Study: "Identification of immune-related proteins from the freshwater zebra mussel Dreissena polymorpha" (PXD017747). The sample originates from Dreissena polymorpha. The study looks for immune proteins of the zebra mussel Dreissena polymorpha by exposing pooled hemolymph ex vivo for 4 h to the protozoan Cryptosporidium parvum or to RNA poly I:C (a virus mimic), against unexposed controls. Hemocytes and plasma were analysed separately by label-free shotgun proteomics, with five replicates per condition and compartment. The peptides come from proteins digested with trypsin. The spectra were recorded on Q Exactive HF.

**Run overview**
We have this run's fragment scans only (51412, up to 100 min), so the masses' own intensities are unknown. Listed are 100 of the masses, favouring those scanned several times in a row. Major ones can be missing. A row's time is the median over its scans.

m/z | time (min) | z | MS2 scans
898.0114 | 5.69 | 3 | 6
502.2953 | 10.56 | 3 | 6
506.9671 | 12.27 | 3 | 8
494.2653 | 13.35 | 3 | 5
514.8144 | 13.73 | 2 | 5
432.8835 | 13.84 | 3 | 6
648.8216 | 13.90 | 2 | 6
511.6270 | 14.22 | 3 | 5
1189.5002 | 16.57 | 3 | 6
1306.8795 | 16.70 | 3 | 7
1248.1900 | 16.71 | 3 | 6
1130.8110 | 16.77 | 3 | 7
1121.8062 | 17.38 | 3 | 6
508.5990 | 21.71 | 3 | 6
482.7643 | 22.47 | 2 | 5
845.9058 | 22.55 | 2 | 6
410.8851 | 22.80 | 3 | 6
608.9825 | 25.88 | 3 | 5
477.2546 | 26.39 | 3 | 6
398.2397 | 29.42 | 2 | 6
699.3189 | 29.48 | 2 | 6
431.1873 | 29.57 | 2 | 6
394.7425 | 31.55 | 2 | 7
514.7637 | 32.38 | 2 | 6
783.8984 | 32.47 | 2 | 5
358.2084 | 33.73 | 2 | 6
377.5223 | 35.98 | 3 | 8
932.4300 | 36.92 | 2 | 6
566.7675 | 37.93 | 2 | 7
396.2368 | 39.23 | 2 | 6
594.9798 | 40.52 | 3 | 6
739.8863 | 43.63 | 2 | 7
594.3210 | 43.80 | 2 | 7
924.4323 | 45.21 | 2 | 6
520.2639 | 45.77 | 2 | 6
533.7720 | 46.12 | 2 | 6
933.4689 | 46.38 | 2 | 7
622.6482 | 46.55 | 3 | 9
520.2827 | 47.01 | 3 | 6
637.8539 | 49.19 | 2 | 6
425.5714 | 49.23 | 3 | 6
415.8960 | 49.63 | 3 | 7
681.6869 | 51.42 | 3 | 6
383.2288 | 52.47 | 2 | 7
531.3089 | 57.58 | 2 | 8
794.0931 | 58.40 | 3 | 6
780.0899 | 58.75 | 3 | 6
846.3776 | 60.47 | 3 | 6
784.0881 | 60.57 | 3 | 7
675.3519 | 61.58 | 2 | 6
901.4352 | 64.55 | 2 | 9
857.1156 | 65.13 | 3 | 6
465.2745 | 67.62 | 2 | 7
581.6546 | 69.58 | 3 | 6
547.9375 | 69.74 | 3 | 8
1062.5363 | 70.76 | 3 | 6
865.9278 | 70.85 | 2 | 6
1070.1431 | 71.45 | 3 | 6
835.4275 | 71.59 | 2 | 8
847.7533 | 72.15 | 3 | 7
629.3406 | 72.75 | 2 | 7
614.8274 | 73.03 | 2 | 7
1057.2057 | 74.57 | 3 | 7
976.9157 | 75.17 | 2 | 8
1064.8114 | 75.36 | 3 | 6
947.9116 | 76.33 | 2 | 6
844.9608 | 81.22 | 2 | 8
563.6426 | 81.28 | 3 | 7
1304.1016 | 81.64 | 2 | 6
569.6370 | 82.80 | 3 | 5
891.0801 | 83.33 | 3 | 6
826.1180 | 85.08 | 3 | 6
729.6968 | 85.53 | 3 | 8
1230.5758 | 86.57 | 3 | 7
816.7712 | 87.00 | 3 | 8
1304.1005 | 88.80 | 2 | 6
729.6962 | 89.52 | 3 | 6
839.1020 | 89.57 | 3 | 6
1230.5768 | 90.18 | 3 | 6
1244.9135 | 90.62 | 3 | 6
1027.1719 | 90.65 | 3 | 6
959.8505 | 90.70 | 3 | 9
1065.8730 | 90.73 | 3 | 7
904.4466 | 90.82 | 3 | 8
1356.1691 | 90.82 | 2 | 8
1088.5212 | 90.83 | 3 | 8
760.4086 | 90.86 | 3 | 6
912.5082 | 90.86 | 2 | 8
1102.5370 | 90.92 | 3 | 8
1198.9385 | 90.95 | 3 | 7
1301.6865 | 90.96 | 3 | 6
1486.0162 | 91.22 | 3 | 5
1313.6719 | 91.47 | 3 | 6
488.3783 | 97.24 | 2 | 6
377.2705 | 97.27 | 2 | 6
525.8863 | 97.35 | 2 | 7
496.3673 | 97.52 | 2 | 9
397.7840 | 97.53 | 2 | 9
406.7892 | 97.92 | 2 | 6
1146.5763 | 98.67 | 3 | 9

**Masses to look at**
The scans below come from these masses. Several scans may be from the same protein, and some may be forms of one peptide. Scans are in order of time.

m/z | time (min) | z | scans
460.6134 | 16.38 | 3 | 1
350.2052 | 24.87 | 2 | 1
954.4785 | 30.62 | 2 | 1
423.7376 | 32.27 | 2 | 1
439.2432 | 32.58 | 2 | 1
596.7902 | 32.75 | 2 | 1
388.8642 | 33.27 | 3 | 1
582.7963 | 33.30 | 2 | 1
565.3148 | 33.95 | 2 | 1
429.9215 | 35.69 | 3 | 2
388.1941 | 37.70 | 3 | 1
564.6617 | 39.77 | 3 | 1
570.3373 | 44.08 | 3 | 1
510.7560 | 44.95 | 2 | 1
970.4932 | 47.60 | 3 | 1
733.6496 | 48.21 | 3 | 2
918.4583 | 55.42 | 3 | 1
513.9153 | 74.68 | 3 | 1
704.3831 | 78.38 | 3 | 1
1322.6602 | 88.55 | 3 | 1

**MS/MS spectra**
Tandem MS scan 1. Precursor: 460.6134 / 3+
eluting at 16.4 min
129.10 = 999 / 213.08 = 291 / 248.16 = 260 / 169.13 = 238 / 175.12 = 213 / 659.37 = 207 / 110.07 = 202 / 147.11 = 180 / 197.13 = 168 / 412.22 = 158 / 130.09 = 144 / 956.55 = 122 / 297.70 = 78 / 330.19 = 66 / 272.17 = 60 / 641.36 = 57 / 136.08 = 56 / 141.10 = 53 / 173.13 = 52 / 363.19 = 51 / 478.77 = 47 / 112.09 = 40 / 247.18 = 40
Candidates:
1. VPVKPVTPAKDTK: 99%
Ions assigned:
y1 147.11
y2 248.16
y3 363.19
y6 659.37
y6^2+ 330.19
y9 956.55
y9^2+ 478.77
b2 197.13
y1-18 129.10
y1-17 130.09
y6-18 641.36
a2 169.13
PAKD internal 412.22

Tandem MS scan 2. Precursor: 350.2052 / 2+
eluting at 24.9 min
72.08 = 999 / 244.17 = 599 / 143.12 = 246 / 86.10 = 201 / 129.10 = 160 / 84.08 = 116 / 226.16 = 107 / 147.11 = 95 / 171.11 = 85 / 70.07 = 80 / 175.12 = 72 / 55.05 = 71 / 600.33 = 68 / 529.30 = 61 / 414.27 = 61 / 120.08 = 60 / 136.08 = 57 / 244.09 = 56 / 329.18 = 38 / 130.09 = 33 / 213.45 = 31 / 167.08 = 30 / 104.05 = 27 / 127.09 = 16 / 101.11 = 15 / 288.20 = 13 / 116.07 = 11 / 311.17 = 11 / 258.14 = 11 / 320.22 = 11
Candidates:
1. VADGLPK: 98%
Ions assigned:
y1 147.11
y2 244.17
y4 414.27
y5 529.30
y6 600.33
b2 171.11
y1-18 129.10
y1-17 130.09
y2-18 226.16
a2 143.12
a3 258.14
ADG internal 244.09
imm. P 70.07
imm. V 72.08
imm. K-17 84.08
imm. L/I 86.10
imm. K 101.11

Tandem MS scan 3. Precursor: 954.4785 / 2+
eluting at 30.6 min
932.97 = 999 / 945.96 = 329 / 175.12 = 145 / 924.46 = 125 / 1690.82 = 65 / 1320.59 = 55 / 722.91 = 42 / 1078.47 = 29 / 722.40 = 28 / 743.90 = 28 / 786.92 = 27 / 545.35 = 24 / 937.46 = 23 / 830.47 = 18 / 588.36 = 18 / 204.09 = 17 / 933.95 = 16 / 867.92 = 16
Candidates: no reliable match

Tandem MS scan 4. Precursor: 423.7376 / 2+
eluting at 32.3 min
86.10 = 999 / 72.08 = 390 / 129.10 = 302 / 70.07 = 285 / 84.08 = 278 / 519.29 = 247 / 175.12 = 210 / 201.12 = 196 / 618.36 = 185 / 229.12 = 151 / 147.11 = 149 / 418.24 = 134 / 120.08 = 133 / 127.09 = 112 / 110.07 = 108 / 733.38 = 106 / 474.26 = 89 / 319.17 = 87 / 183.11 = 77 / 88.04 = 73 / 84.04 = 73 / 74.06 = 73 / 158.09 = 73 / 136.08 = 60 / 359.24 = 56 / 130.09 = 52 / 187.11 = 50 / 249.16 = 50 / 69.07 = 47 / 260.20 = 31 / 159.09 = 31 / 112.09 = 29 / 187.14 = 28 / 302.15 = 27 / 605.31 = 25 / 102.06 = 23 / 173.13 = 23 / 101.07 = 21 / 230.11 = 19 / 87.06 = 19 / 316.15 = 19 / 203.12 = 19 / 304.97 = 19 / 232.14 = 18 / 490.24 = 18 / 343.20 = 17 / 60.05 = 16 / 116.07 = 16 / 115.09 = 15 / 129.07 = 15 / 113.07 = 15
Candidates:
1. IDVTVSGR: 99%
Ions assigned:
y1 175.12
y2 232.14
y3 319.17
y4 418.24
y5 519.29
y6 618.36
y7 733.38
b2 229.12
y1-17 158.09
y3-17 302.15
a2 201.12
VS internal 187.11
DVT internal 316.15
imm. S 60.05
imm. V 72.08
imm. T 74.06
imm. L/I 86.10
imm. D 88.04
imm. R-17 112.09

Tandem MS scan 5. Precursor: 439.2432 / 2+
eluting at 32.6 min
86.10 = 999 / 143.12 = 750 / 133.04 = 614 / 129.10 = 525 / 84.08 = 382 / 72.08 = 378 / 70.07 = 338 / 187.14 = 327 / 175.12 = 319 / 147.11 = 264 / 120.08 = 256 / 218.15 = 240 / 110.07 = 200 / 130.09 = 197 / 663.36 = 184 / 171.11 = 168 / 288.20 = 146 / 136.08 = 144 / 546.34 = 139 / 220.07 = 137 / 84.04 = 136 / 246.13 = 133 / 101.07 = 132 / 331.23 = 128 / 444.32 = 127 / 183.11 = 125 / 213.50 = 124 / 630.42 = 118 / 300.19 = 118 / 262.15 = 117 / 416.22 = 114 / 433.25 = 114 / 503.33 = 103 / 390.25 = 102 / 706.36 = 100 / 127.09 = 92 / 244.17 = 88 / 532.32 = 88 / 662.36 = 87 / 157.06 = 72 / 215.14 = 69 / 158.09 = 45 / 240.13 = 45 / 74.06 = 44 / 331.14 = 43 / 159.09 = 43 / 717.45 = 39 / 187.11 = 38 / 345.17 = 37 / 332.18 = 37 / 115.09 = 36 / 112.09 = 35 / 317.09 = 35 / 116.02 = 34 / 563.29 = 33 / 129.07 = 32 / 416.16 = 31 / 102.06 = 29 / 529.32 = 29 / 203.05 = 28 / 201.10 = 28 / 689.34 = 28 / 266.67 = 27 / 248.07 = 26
Candidates: no peptide assigned

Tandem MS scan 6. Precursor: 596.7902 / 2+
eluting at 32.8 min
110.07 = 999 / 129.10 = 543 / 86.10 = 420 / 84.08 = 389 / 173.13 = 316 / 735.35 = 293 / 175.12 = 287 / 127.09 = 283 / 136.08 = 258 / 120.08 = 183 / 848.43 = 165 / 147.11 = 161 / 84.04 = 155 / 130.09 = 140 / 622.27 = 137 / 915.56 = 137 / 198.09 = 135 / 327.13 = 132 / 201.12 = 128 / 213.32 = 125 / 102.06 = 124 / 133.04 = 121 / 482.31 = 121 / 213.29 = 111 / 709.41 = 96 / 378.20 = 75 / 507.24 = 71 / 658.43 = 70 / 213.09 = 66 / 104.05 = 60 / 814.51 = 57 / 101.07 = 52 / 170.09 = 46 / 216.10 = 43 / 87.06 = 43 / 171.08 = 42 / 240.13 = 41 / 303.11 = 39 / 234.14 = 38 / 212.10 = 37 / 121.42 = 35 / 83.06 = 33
Candidates:
1. GGTEILDESGSK: 99%
Ions assigned:
y1 147.11
y2 234.14
y4 378.20
y5 507.24
y6 622.27
y7 735.35
y8 848.43
b3 216.10
y1-18 129.10
y1-17 130.09
b3-18 198.09
b4-18 327.13
a2 87.06
imm. E-18 84.04
imm. K-17 84.08
imm. L/I 86.10
imm. E 102.06

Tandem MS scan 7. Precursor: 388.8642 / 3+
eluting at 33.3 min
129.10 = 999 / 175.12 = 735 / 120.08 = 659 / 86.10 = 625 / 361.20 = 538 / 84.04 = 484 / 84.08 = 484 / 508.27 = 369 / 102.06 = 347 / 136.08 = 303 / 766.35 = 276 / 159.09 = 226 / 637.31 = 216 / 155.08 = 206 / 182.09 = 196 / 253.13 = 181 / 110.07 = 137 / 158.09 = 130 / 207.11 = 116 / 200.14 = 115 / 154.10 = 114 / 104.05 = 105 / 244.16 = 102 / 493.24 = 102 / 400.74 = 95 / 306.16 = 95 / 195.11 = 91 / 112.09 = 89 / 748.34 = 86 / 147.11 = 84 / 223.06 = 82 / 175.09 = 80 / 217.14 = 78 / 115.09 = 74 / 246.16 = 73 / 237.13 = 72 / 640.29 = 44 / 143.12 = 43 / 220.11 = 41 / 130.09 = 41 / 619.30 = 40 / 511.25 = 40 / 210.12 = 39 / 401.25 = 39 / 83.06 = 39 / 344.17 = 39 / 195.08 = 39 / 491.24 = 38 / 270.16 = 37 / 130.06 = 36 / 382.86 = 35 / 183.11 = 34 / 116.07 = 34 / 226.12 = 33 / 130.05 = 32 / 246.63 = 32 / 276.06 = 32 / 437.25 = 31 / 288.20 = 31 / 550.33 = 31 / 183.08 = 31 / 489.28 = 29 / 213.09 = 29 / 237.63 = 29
Candidates:
1. QAAKEEFWR: 99%
Ions assigned:
y1 175.12
y2 361.20
y3 508.27
y4 637.31
y5 766.35
y1-17 158.09
y3-17 491.24
y4-18 619.30
y5-18 748.34
b2-18 182.09
b2-17 183.08
b3-18 253.13
b5-17 511.25
b6-17 640.29
precursor-18^3+ 382.86
imm. E-18 84.04
imm. K-17 84.08
imm. E 102.06
imm. R-17 112.09
imm. F 120.08
imm. W 159.09

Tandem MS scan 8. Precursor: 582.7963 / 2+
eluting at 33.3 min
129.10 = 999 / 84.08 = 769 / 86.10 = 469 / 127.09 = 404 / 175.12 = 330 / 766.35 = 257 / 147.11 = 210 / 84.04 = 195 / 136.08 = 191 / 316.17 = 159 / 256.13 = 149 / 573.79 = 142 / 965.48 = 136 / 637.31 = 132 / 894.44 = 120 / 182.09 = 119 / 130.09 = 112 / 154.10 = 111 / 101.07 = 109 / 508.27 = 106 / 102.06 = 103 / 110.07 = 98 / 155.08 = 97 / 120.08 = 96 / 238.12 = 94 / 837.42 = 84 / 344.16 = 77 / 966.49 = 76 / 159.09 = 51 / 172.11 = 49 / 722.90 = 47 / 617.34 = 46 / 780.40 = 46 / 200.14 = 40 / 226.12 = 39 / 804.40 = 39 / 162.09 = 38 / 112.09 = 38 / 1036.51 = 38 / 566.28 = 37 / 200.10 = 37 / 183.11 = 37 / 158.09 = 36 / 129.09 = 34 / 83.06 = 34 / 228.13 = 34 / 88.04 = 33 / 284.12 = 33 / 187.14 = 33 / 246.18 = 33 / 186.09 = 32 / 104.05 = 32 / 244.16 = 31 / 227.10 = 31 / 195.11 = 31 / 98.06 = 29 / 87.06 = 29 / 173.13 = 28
Same neutral mass as scan 7, at another charge and at about the same time. Recurring here: that scan's y1, y3, y4 and y5.
Candidates:
1. QAAKEEFWR: 99%
Ions assigned:
y1 175.12
y3 508.27
y4 637.31
y5 766.35
y6 894.44
y7 965.48
y8 1036.51
b2 200.10
b7 804.40
y1-17 158.09
b2-18 182.09
b5-17^2+ 256.13
a1 101.07
a2 172.11
precursor-18^2+ 573.79
imm. E-18 84.04
imm. K-17 84.08
imm. E 102.06
imm. R-17 112.09
imm. F 120.08
imm. W 159.09

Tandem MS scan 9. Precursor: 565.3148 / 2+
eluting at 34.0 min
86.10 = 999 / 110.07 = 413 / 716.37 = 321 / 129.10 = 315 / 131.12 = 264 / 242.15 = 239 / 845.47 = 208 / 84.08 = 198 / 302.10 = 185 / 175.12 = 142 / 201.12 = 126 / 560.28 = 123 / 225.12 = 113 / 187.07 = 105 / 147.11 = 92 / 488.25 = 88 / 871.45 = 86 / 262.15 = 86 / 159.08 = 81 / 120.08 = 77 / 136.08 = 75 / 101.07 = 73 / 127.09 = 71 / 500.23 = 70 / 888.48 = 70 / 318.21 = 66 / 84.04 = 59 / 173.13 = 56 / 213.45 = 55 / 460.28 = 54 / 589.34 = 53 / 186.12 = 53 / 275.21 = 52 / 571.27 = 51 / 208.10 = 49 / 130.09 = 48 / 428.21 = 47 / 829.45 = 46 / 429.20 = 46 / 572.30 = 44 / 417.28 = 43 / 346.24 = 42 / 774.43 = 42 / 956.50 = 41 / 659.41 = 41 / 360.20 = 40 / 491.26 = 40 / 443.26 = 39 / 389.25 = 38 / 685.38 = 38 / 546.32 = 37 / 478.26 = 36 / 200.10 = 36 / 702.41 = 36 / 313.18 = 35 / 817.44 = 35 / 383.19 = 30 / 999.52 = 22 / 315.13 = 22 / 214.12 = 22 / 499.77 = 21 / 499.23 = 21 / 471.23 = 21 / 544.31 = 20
Candidates:
1. IQADIEAAK[+43.0058]K: 75%
Ions assigned:
y1 147.11
y2 318.21
y3 389.25
y4 460.28
y5 589.34
y6 702.41
y7 817.44
y8 888.48
b2 242.15
b3 313.18
b4 428.21
y1-18 129.10
y1-17 130.09
y4-17 443.26
y5-17 572.30
y6-17 685.38
y8-17 871.45
y9-17 999.52
y9-18^2+ 499.77
b2-17 225.12
QAD internal 315.13
ADIE internal 429.20
imm. E-18 84.04
imm. K-17 84.08
imm. L/I 86.10
imm. Q 101.07

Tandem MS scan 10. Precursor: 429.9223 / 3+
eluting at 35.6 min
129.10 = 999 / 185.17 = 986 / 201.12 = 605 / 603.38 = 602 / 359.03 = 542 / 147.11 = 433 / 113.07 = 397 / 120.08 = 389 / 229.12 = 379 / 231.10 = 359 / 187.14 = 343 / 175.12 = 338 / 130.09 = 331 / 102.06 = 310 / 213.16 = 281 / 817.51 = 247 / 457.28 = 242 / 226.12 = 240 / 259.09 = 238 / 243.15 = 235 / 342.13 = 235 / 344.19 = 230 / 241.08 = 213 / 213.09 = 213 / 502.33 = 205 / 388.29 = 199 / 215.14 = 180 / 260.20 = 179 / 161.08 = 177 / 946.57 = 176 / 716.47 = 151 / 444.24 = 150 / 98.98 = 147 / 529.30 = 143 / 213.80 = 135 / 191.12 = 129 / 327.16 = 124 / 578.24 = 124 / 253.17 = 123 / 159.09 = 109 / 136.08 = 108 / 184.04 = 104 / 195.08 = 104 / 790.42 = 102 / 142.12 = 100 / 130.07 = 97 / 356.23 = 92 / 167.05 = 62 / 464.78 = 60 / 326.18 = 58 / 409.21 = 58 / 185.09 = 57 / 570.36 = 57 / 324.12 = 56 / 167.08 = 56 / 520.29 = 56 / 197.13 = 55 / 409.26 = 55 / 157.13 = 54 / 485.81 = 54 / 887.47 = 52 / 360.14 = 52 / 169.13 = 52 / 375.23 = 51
Candidates:
1. IVEETLTNKIK: 99%
Ions assigned:
y1 147.11
y2 260.20
y3 388.29
y4 502.33
y5 603.38
y6 716.47
y7 817.51
y7^2+ 409.26
y8 946.57
b2 213.16
y1-18 129.10
y1-17 130.09
y8-18^2+ 464.78
y9-18^2+ 529.30
a2 185.17
EET-18 internal 342.13
TNK internal 344.19
NKI internal 356.23
EET internal 360.14
LTNK internal 457.28
imm. E 102.06

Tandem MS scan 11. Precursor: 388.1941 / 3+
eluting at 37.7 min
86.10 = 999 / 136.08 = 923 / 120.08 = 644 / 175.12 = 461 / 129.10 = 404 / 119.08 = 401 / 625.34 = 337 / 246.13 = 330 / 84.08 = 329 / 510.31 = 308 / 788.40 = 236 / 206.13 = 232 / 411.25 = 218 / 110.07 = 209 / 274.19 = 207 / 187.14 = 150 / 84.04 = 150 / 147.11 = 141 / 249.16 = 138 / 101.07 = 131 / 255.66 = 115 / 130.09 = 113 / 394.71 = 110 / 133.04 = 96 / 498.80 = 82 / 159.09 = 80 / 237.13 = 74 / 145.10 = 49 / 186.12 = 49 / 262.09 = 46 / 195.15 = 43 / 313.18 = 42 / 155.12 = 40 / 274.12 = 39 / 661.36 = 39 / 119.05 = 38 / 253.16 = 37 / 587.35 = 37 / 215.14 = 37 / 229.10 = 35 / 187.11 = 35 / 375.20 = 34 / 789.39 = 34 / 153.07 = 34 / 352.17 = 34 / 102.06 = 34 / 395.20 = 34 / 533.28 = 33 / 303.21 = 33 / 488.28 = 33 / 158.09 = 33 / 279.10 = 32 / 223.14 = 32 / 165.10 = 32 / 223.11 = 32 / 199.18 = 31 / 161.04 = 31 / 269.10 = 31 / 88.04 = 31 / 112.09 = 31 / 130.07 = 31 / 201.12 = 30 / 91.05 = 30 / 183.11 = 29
Candidates:
1. TC[+57.0215]LYDVHVR: 99%
Ions assigned:
y1 175.12
y2 274.19
y3 411.25
y3^2+ 206.13
y4 510.31
y4^2+ 255.66
y5 625.34
y5^2+ 313.18
y6 788.40
y6^2+ 394.71
b2 262.09
y1-17 158.09
VH internal 237.13
C[+57.0215]L-28 internal 246.13
C[+57.0215]L internal 274.12
YD internal 279.10
imm. L/I 86.10
imm. D 88.04
imm. H 110.07
imm. R-17 112.09
imm. C(cam) 133.04
imm. Y 136.08

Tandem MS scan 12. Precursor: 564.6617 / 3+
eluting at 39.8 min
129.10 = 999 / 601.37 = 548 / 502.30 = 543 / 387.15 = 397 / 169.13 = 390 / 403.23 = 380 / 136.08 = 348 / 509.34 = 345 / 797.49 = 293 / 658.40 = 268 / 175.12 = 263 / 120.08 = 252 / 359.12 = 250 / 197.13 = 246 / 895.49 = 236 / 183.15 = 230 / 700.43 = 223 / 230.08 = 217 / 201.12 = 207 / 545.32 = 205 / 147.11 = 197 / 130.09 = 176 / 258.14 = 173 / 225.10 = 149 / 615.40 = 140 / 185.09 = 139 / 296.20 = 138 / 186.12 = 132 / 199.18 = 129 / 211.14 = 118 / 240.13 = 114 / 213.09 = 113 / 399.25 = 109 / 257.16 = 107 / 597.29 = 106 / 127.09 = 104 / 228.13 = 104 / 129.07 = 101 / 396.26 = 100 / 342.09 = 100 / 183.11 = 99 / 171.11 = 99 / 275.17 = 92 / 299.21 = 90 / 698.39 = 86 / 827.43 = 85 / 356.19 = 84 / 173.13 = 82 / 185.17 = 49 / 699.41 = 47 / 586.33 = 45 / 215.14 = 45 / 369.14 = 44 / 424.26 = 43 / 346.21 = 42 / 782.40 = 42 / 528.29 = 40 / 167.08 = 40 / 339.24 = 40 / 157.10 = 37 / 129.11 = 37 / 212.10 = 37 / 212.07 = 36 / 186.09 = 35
Candidates:
1. LGKPIPSSDPVVVGAQK: 99%
Ions assigned:
y1 147.11
y2 275.17
y3 346.21
y4 403.23
y5 502.30
y6 601.37
y7 700.43
y8 797.49
y8^2+ 399.25
b2 171.11
b3 299.21
b4 396.26
b5 509.34
b9 895.49
y1-18 129.10
y1-17 130.09
y2-18 257.16
y2-17 258.14
VGA internal 228.13
PVV internal 296.20
KPI internal 339.24
VGAQ internal 356.19
PSSD internal 387.15
PIPSSD internal 597.29

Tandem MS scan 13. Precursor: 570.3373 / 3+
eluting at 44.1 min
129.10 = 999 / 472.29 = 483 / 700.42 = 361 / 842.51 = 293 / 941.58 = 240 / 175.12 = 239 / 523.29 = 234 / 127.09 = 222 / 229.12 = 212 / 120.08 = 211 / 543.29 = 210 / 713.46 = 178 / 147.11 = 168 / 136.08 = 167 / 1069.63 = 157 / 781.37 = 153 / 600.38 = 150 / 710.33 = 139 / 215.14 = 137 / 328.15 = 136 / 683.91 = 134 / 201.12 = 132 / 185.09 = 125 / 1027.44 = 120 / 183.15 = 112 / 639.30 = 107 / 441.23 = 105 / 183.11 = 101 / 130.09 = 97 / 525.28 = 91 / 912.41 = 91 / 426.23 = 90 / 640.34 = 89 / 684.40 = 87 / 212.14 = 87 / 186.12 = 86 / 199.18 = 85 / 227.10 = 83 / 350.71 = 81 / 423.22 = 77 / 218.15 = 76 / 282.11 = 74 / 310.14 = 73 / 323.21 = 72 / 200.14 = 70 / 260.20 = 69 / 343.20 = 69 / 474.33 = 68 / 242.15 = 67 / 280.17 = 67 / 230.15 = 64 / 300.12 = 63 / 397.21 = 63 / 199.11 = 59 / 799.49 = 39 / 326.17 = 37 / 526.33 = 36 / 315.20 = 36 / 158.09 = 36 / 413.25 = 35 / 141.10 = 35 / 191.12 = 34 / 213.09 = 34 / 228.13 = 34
Candidates:
1. KVDPSLQVEIKPSIR: 99%
Ions assigned:
y1 175.12
y4 472.29
y5 600.38
y6 713.46
y7 842.51
y8 941.58
y9 1069.63
y12^2+ 683.91
b3 343.20
y1-17 158.09
y4-17^2+ 228.13
y7-17^2+ 413.25
b3-17 326.17
b4-17 423.22
a3 315.20
DPS-18 internal 282.11
DPS internal 300.12
PSLQ internal 426.23

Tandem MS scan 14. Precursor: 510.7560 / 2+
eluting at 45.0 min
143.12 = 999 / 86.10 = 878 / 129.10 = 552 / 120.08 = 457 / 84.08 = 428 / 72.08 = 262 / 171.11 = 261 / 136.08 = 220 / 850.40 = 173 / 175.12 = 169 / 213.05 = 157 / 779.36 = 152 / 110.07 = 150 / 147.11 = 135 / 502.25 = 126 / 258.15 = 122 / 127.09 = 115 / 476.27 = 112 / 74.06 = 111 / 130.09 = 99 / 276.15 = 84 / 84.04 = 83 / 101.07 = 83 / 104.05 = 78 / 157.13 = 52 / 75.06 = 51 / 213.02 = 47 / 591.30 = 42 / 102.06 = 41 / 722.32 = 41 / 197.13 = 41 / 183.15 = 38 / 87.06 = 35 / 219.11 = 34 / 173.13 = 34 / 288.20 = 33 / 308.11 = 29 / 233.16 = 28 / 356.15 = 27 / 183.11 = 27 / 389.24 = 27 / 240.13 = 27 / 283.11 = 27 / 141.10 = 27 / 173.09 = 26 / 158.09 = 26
Candidates:
1. GIAGMDSLEK: 99%
Ions assigned:
y1 147.11
y2 276.15
y3 389.24
y4 476.27
y5 591.30
y7 779.36
y8 850.40
b2 171.11
y1-18 129.10
y1-17 130.09
y2-18 258.15
a2 143.12
precursor-17^2+ 502.25
imm. E-18 84.04
imm. K-17 84.08
imm. L/I 86.10
imm. E 102.06
imm. M 104.05

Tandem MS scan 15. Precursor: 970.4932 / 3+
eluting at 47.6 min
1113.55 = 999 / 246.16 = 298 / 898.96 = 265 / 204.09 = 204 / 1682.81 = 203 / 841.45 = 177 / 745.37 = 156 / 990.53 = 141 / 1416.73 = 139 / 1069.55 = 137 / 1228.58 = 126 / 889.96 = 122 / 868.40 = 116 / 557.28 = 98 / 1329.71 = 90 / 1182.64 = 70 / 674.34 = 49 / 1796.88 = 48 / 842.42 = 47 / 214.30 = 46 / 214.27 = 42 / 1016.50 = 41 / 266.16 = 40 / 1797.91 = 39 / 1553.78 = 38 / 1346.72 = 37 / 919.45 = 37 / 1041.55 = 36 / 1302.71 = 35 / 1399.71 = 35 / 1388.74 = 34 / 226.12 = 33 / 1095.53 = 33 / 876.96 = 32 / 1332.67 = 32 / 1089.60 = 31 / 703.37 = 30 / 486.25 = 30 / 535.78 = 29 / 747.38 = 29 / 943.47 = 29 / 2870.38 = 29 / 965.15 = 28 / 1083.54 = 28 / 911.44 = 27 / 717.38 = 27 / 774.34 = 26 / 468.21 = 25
Candidates:
1. RNFQQAPQVLFSHKDPPSELAGTDAR: 99%
Ions assigned:
y2 246.16
y7 703.37
y9 919.45
y10 1016.50
y11 1113.55
y11^2+ 557.28
y12 1228.58
b5 674.34
b6 745.37
b7 842.42
b9 1069.55
b10 1182.64
b11 1329.71
b12 1416.73
b13 1553.78
b14^2+ 841.45
b15^2+ 898.96
b24^2+ 1332.67
y11-18 1095.53
b12-17 1399.71
b15-18^2+ 889.96
a9 1041.55
a12 1388.74
PQ internal 226.12
HK internal 266.16

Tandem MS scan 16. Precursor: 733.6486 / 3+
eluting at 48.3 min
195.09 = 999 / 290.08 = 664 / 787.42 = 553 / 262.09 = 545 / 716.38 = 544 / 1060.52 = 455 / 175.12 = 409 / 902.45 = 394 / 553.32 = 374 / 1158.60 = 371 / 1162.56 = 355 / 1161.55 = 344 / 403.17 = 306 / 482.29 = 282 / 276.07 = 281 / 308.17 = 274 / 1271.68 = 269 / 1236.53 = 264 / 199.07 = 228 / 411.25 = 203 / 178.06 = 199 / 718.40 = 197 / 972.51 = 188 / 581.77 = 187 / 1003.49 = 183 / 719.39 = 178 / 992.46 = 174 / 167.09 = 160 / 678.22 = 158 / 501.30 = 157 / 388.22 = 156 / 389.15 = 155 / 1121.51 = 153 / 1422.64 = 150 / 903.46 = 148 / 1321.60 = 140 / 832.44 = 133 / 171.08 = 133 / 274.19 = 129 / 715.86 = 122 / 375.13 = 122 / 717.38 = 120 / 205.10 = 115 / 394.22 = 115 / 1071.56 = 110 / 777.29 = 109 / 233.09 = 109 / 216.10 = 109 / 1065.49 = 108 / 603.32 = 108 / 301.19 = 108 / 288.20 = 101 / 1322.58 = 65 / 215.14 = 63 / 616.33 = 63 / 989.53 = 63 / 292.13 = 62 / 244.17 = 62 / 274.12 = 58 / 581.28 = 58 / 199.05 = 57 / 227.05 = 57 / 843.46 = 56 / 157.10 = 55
Candidates:
1. C[+57.0215]ELC[+57.0215]DVTC[+57.0215]TGTDAYAAHVR: 99%
Ions assigned:
y1 175.12
y2 274.19
y3 411.25
y4 482.29
y5 553.32
y6 716.38
y7 787.42
y7^2+ 394.22
y8 902.45
y9 1003.49
y10 1060.52
y11 1161.55
y11^2+ 581.28
y12 1321.60
y13 1422.64
b2 290.08
b3 403.17
b5 678.22
b6 777.29
a2 262.09
LC[+57.0215] internal 274.12
C[+57.0215]D internal 276.07
AHV internal 308.17
C[+57.0215]DV internal 375.13
LC[+57.0215]D internal 389.15
y11 M+1 1162.56

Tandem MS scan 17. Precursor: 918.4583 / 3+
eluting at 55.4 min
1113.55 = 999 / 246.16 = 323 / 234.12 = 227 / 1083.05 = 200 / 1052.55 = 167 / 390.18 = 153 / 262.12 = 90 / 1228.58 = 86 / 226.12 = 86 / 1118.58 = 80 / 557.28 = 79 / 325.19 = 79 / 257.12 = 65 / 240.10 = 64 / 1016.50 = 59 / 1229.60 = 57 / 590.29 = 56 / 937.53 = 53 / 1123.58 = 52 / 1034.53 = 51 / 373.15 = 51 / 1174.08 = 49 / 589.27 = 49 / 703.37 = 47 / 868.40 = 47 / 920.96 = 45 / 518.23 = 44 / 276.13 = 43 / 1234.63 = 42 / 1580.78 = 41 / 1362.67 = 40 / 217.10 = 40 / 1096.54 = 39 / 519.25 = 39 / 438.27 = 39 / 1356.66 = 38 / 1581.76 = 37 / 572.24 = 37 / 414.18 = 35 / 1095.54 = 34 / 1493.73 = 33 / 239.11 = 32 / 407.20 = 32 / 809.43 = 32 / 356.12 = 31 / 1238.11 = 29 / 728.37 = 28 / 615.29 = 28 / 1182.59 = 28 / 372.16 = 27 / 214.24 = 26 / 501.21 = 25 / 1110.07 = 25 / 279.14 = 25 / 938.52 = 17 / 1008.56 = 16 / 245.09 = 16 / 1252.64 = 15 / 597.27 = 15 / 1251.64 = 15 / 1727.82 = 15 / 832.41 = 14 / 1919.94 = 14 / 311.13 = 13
Against scan 15, this peptide measures about 156.10 Da lighter. Recurring here: scan 15's y2, y7, y10, y11, y11^2+ and y12. Moved by the same mass: that scan's b5 to 518.23 (b4 here), b6 to 589.27 (b5 here).
Candidates:
1. NFQQAPQVLFSHKDPPSELAGTDAR: 99%
Ions assigned:
y2 246.16
y5 519.25
y6 590.29
y7 703.37
y8 832.41
y10 1016.50
y11 1113.55
y11^2+ 557.28
y12 1228.58
y13 1356.66
y14 1493.73
y15 1580.78
y16 1727.82
y17^2+ 920.96
y19^2+ 1034.53
y20^2+ 1083.05
y21^2+ 1118.58
y22^2+ 1182.59
b2 262.12
b3 390.18
b4 518.23
b5 589.27
y11-18 1095.54
y11-17 1096.54
y21-17^2+ 1110.07
y22-17^2+ 1174.08
y23-17^2+ 1238.11
b2-17 245.09
b3-18 372.16
b3-17 373.15
b4-17 501.21
b5-17 572.24
a2 234.12
PQ internal 226.12
QQ internal 257.12
FQ internal 276.13
PQV internal 325.19
PQVL internal 438.27

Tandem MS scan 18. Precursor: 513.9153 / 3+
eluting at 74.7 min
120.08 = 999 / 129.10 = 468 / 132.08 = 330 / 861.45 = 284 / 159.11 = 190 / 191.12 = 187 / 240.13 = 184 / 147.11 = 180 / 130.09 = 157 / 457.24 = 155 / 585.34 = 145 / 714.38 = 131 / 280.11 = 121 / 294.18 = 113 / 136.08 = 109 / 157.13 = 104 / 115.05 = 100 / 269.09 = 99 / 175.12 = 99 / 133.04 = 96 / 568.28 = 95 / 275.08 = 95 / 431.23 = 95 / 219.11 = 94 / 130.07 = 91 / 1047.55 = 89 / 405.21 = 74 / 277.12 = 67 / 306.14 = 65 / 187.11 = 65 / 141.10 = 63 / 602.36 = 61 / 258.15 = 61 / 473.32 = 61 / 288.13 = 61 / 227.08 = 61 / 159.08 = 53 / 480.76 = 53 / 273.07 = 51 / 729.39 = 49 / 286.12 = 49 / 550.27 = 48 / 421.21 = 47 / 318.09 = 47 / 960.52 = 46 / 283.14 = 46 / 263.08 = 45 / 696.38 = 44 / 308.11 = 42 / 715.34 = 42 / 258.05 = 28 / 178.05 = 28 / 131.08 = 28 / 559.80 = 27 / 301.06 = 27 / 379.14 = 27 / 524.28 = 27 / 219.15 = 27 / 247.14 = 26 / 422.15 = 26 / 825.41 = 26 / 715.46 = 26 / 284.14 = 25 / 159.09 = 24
Candidates:
1. NC[+57.0215]FASVFEKYFK: 99%
Ions assigned:
y1 147.11
y2 294.18
y3 457.24
y4 585.34
y5 714.38
y6 861.45
y6^2+ 431.23
y7 960.52
y7^2+ 480.76
y8 1047.55
y8^2+ 524.28
y9^2+ 559.80
b2 275.08
b3 422.15
y1-18 129.10
y1-17 130.09
y5-18 696.38
b2-17 258.05
AS-28 internal 131.08
AS internal 159.08
SV-28 internal 159.11
SV internal 187.11
FA-28 internal 191.12
FA internal 219.11
VF-28 internal 219.15
EK-18 internal 240.13
VF internal 247.14
EK internal 258.15
FE internal 277.12
C[+57.0215]F-28 internal 280.11
FAS-18 internal 288.13
FAS internal 306.14
C[+57.0215]F internal 308.11
C[+57.0215]FA internal 379.14
FEK internal 405.21
EKY internal 421.21
FEKY internal 568.28
imm. F 120.08
imm. C(cam) 133.04
imm. Y 136.08

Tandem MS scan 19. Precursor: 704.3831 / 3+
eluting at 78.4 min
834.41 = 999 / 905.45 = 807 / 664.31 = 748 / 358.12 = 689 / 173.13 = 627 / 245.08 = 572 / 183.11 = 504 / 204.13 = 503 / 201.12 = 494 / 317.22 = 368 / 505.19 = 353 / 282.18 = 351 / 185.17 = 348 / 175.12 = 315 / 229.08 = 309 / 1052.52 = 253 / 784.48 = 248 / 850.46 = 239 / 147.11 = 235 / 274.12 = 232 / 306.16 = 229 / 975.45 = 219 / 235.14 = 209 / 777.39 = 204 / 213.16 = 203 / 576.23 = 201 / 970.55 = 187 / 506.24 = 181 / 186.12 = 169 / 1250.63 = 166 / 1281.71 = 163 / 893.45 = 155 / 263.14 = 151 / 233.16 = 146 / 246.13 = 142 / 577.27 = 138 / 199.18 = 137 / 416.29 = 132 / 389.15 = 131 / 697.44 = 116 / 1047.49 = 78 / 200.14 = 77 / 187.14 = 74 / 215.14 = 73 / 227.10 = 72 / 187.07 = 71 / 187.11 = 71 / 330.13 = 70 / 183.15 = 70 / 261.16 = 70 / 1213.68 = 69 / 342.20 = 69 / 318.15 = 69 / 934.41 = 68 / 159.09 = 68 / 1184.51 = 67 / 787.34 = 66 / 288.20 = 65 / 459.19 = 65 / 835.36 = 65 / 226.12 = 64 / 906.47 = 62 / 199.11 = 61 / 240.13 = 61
Candidates:
1. VTVIFSTIFKDDDDVVIGK: 90%
Ions assigned:
y1 147.11
y2 204.13
y3 317.22
y4 416.29
y9 975.45
y11 1250.63
y16^2+ 906.47
b2 201.12
y2-18 186.12
y2-17 187.11
b2-18 183.11
b3-18 282.18
a2 173.13
DDV internal 330.13

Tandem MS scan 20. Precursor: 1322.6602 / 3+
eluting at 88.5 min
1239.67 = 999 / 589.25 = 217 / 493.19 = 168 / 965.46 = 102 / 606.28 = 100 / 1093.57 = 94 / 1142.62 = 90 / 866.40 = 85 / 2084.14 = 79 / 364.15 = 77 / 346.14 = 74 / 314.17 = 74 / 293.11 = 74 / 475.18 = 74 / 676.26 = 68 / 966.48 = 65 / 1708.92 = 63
Candidates:
1. EYAEILTSPEDGYN[+0.9840]VTVLFDLENIPPNWEELVKK: 30%
2. EYAEILTSPEDGYNVTVLFDLENIPPNWEELVKK with an M+1 precursor: 25%
3. EYAEILTSPEDGYNVTVLFDLEN[+0.9840]IPPNWEELVKK: 5%
Deamidation and a 13C precursor both add about 1 Da.
Ions assigned, assuming the first:
y9 1142.62
y10 1239.67
y14 1708.92
b2 293.11
b3 364.15
b4 493.19
b5 606.28
b3-18 346.14
b4-18 475.18
AEI internal 314.17

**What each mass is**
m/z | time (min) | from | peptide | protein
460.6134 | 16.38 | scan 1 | VPVKPVTPAKDTK | DZF domain-containing protein (A0A9D4QNK2)
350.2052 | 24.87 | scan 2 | VADGLPK | DZF domain-containing protein (A0A9D4QNK2)
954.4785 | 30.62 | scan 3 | unassigned | -
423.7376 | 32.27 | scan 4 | IDVTVSGR | NTR domain-containing protein (A0A9D4DN93)
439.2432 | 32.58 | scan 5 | unassigned | -
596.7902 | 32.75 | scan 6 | GGTEILDESGSK | Aminomethyltransferase (A0A9D4JLT0)
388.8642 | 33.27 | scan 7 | QAAKEEFWR | DZF domain-containing protein (A0A9D4QNK2)
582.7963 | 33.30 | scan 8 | QAAKEEFWR | DZF domain-containing protein (A0A9D4QNK2)
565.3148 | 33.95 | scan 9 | IQADIEAAK[+43.0058]K (uncertain) | Arp2/3 complex 34 kDa subunit (A0A9D4C9Z3), if the peptide is right
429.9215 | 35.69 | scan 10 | IVEETLTNKIK | Arp2/3 complex 34 kDa subunit (A0A9D4C9Z3)
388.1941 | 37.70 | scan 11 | TC[+57.0215]LYDVHVR | Aminomethyltransferase (A0A9D4JLT0)
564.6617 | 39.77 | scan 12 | LGKPIPSSDPVVVGAQK | DZF domain-containing protein (A0A9D4QNK2)
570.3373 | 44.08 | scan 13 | KVDPSLQVEIKPSIR | DZF domain-containing protein (A0A9D4QNK2)
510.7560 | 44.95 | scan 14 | GIAGMDSLEK | NTR domain-containing protein (A0A9D4DN93)
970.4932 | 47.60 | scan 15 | RNFQQAPQVLFSHKDPPSELAGTDAR | Arp2/3 complex 34 kDa subunit (A0A9D4C9Z3)
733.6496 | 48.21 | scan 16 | C[+57.0215]ELC[+57.0215]DVTC[+57.0215]TGTDAYAAHVR | DZF domain-containing protein (A0A9D4QNK2)
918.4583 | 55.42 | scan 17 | NFQQAPQVLFSHKDPPSELAGTDAR | Arp2/3 complex 34 kDa subunit (A0A9D4C9Z3)
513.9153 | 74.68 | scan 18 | NC[+57.0215]FASVFEKYFK | Arp2/3 complex 34 kDa subunit (A0A9D4C9Z3)
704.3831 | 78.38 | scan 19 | VTVIFSTIFKDDDDVVIGK | Arp2/3 complex 34 kDa subunit (A0A9D4C9Z3)
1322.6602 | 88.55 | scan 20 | EYAEILTSPEDGYN[+0.9840]VTVLFDLENIPPNWEELVKK (only a guess) | Arp2/3 complex 34 kDa subunit (A0A9D4C9Z3), if the peptide is right

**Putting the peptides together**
- Scans 1, 2, 7, 8, 12, 13 and 16: 6 peptides of DZF domain-containing protein (DPMN_110979, A0A9D4QNK2). These scans cover residues 276-294, 308-324, 466-480, 492-500, 612-624 and 695-701 of its 949 residues.
- Scans 4 and 14: 2 peptides of NTR domain-containing protein (DPMN_187031, A0A9D4DN93). These scans cover residues 906-915 and 1146-1153 of its 1534 residues.
- Scans 6 and 11: 2 peptides of Aminomethyltransferase (DPMN_118323, A0A9D4JLT0). These scans cover residues 30-38 and 329-340 of its 401 residues.
- Scans 10, 15, 17, 18 and 19: 5 peptides of Arp2/3 complex 34 kDa subunit (DPMN_062582, A0A9D4C9Z3). These scans cover residues 10-20, 119-130, 170-188 and 199-224 of its 308 residues. Scans 9 and 20 may belong here too.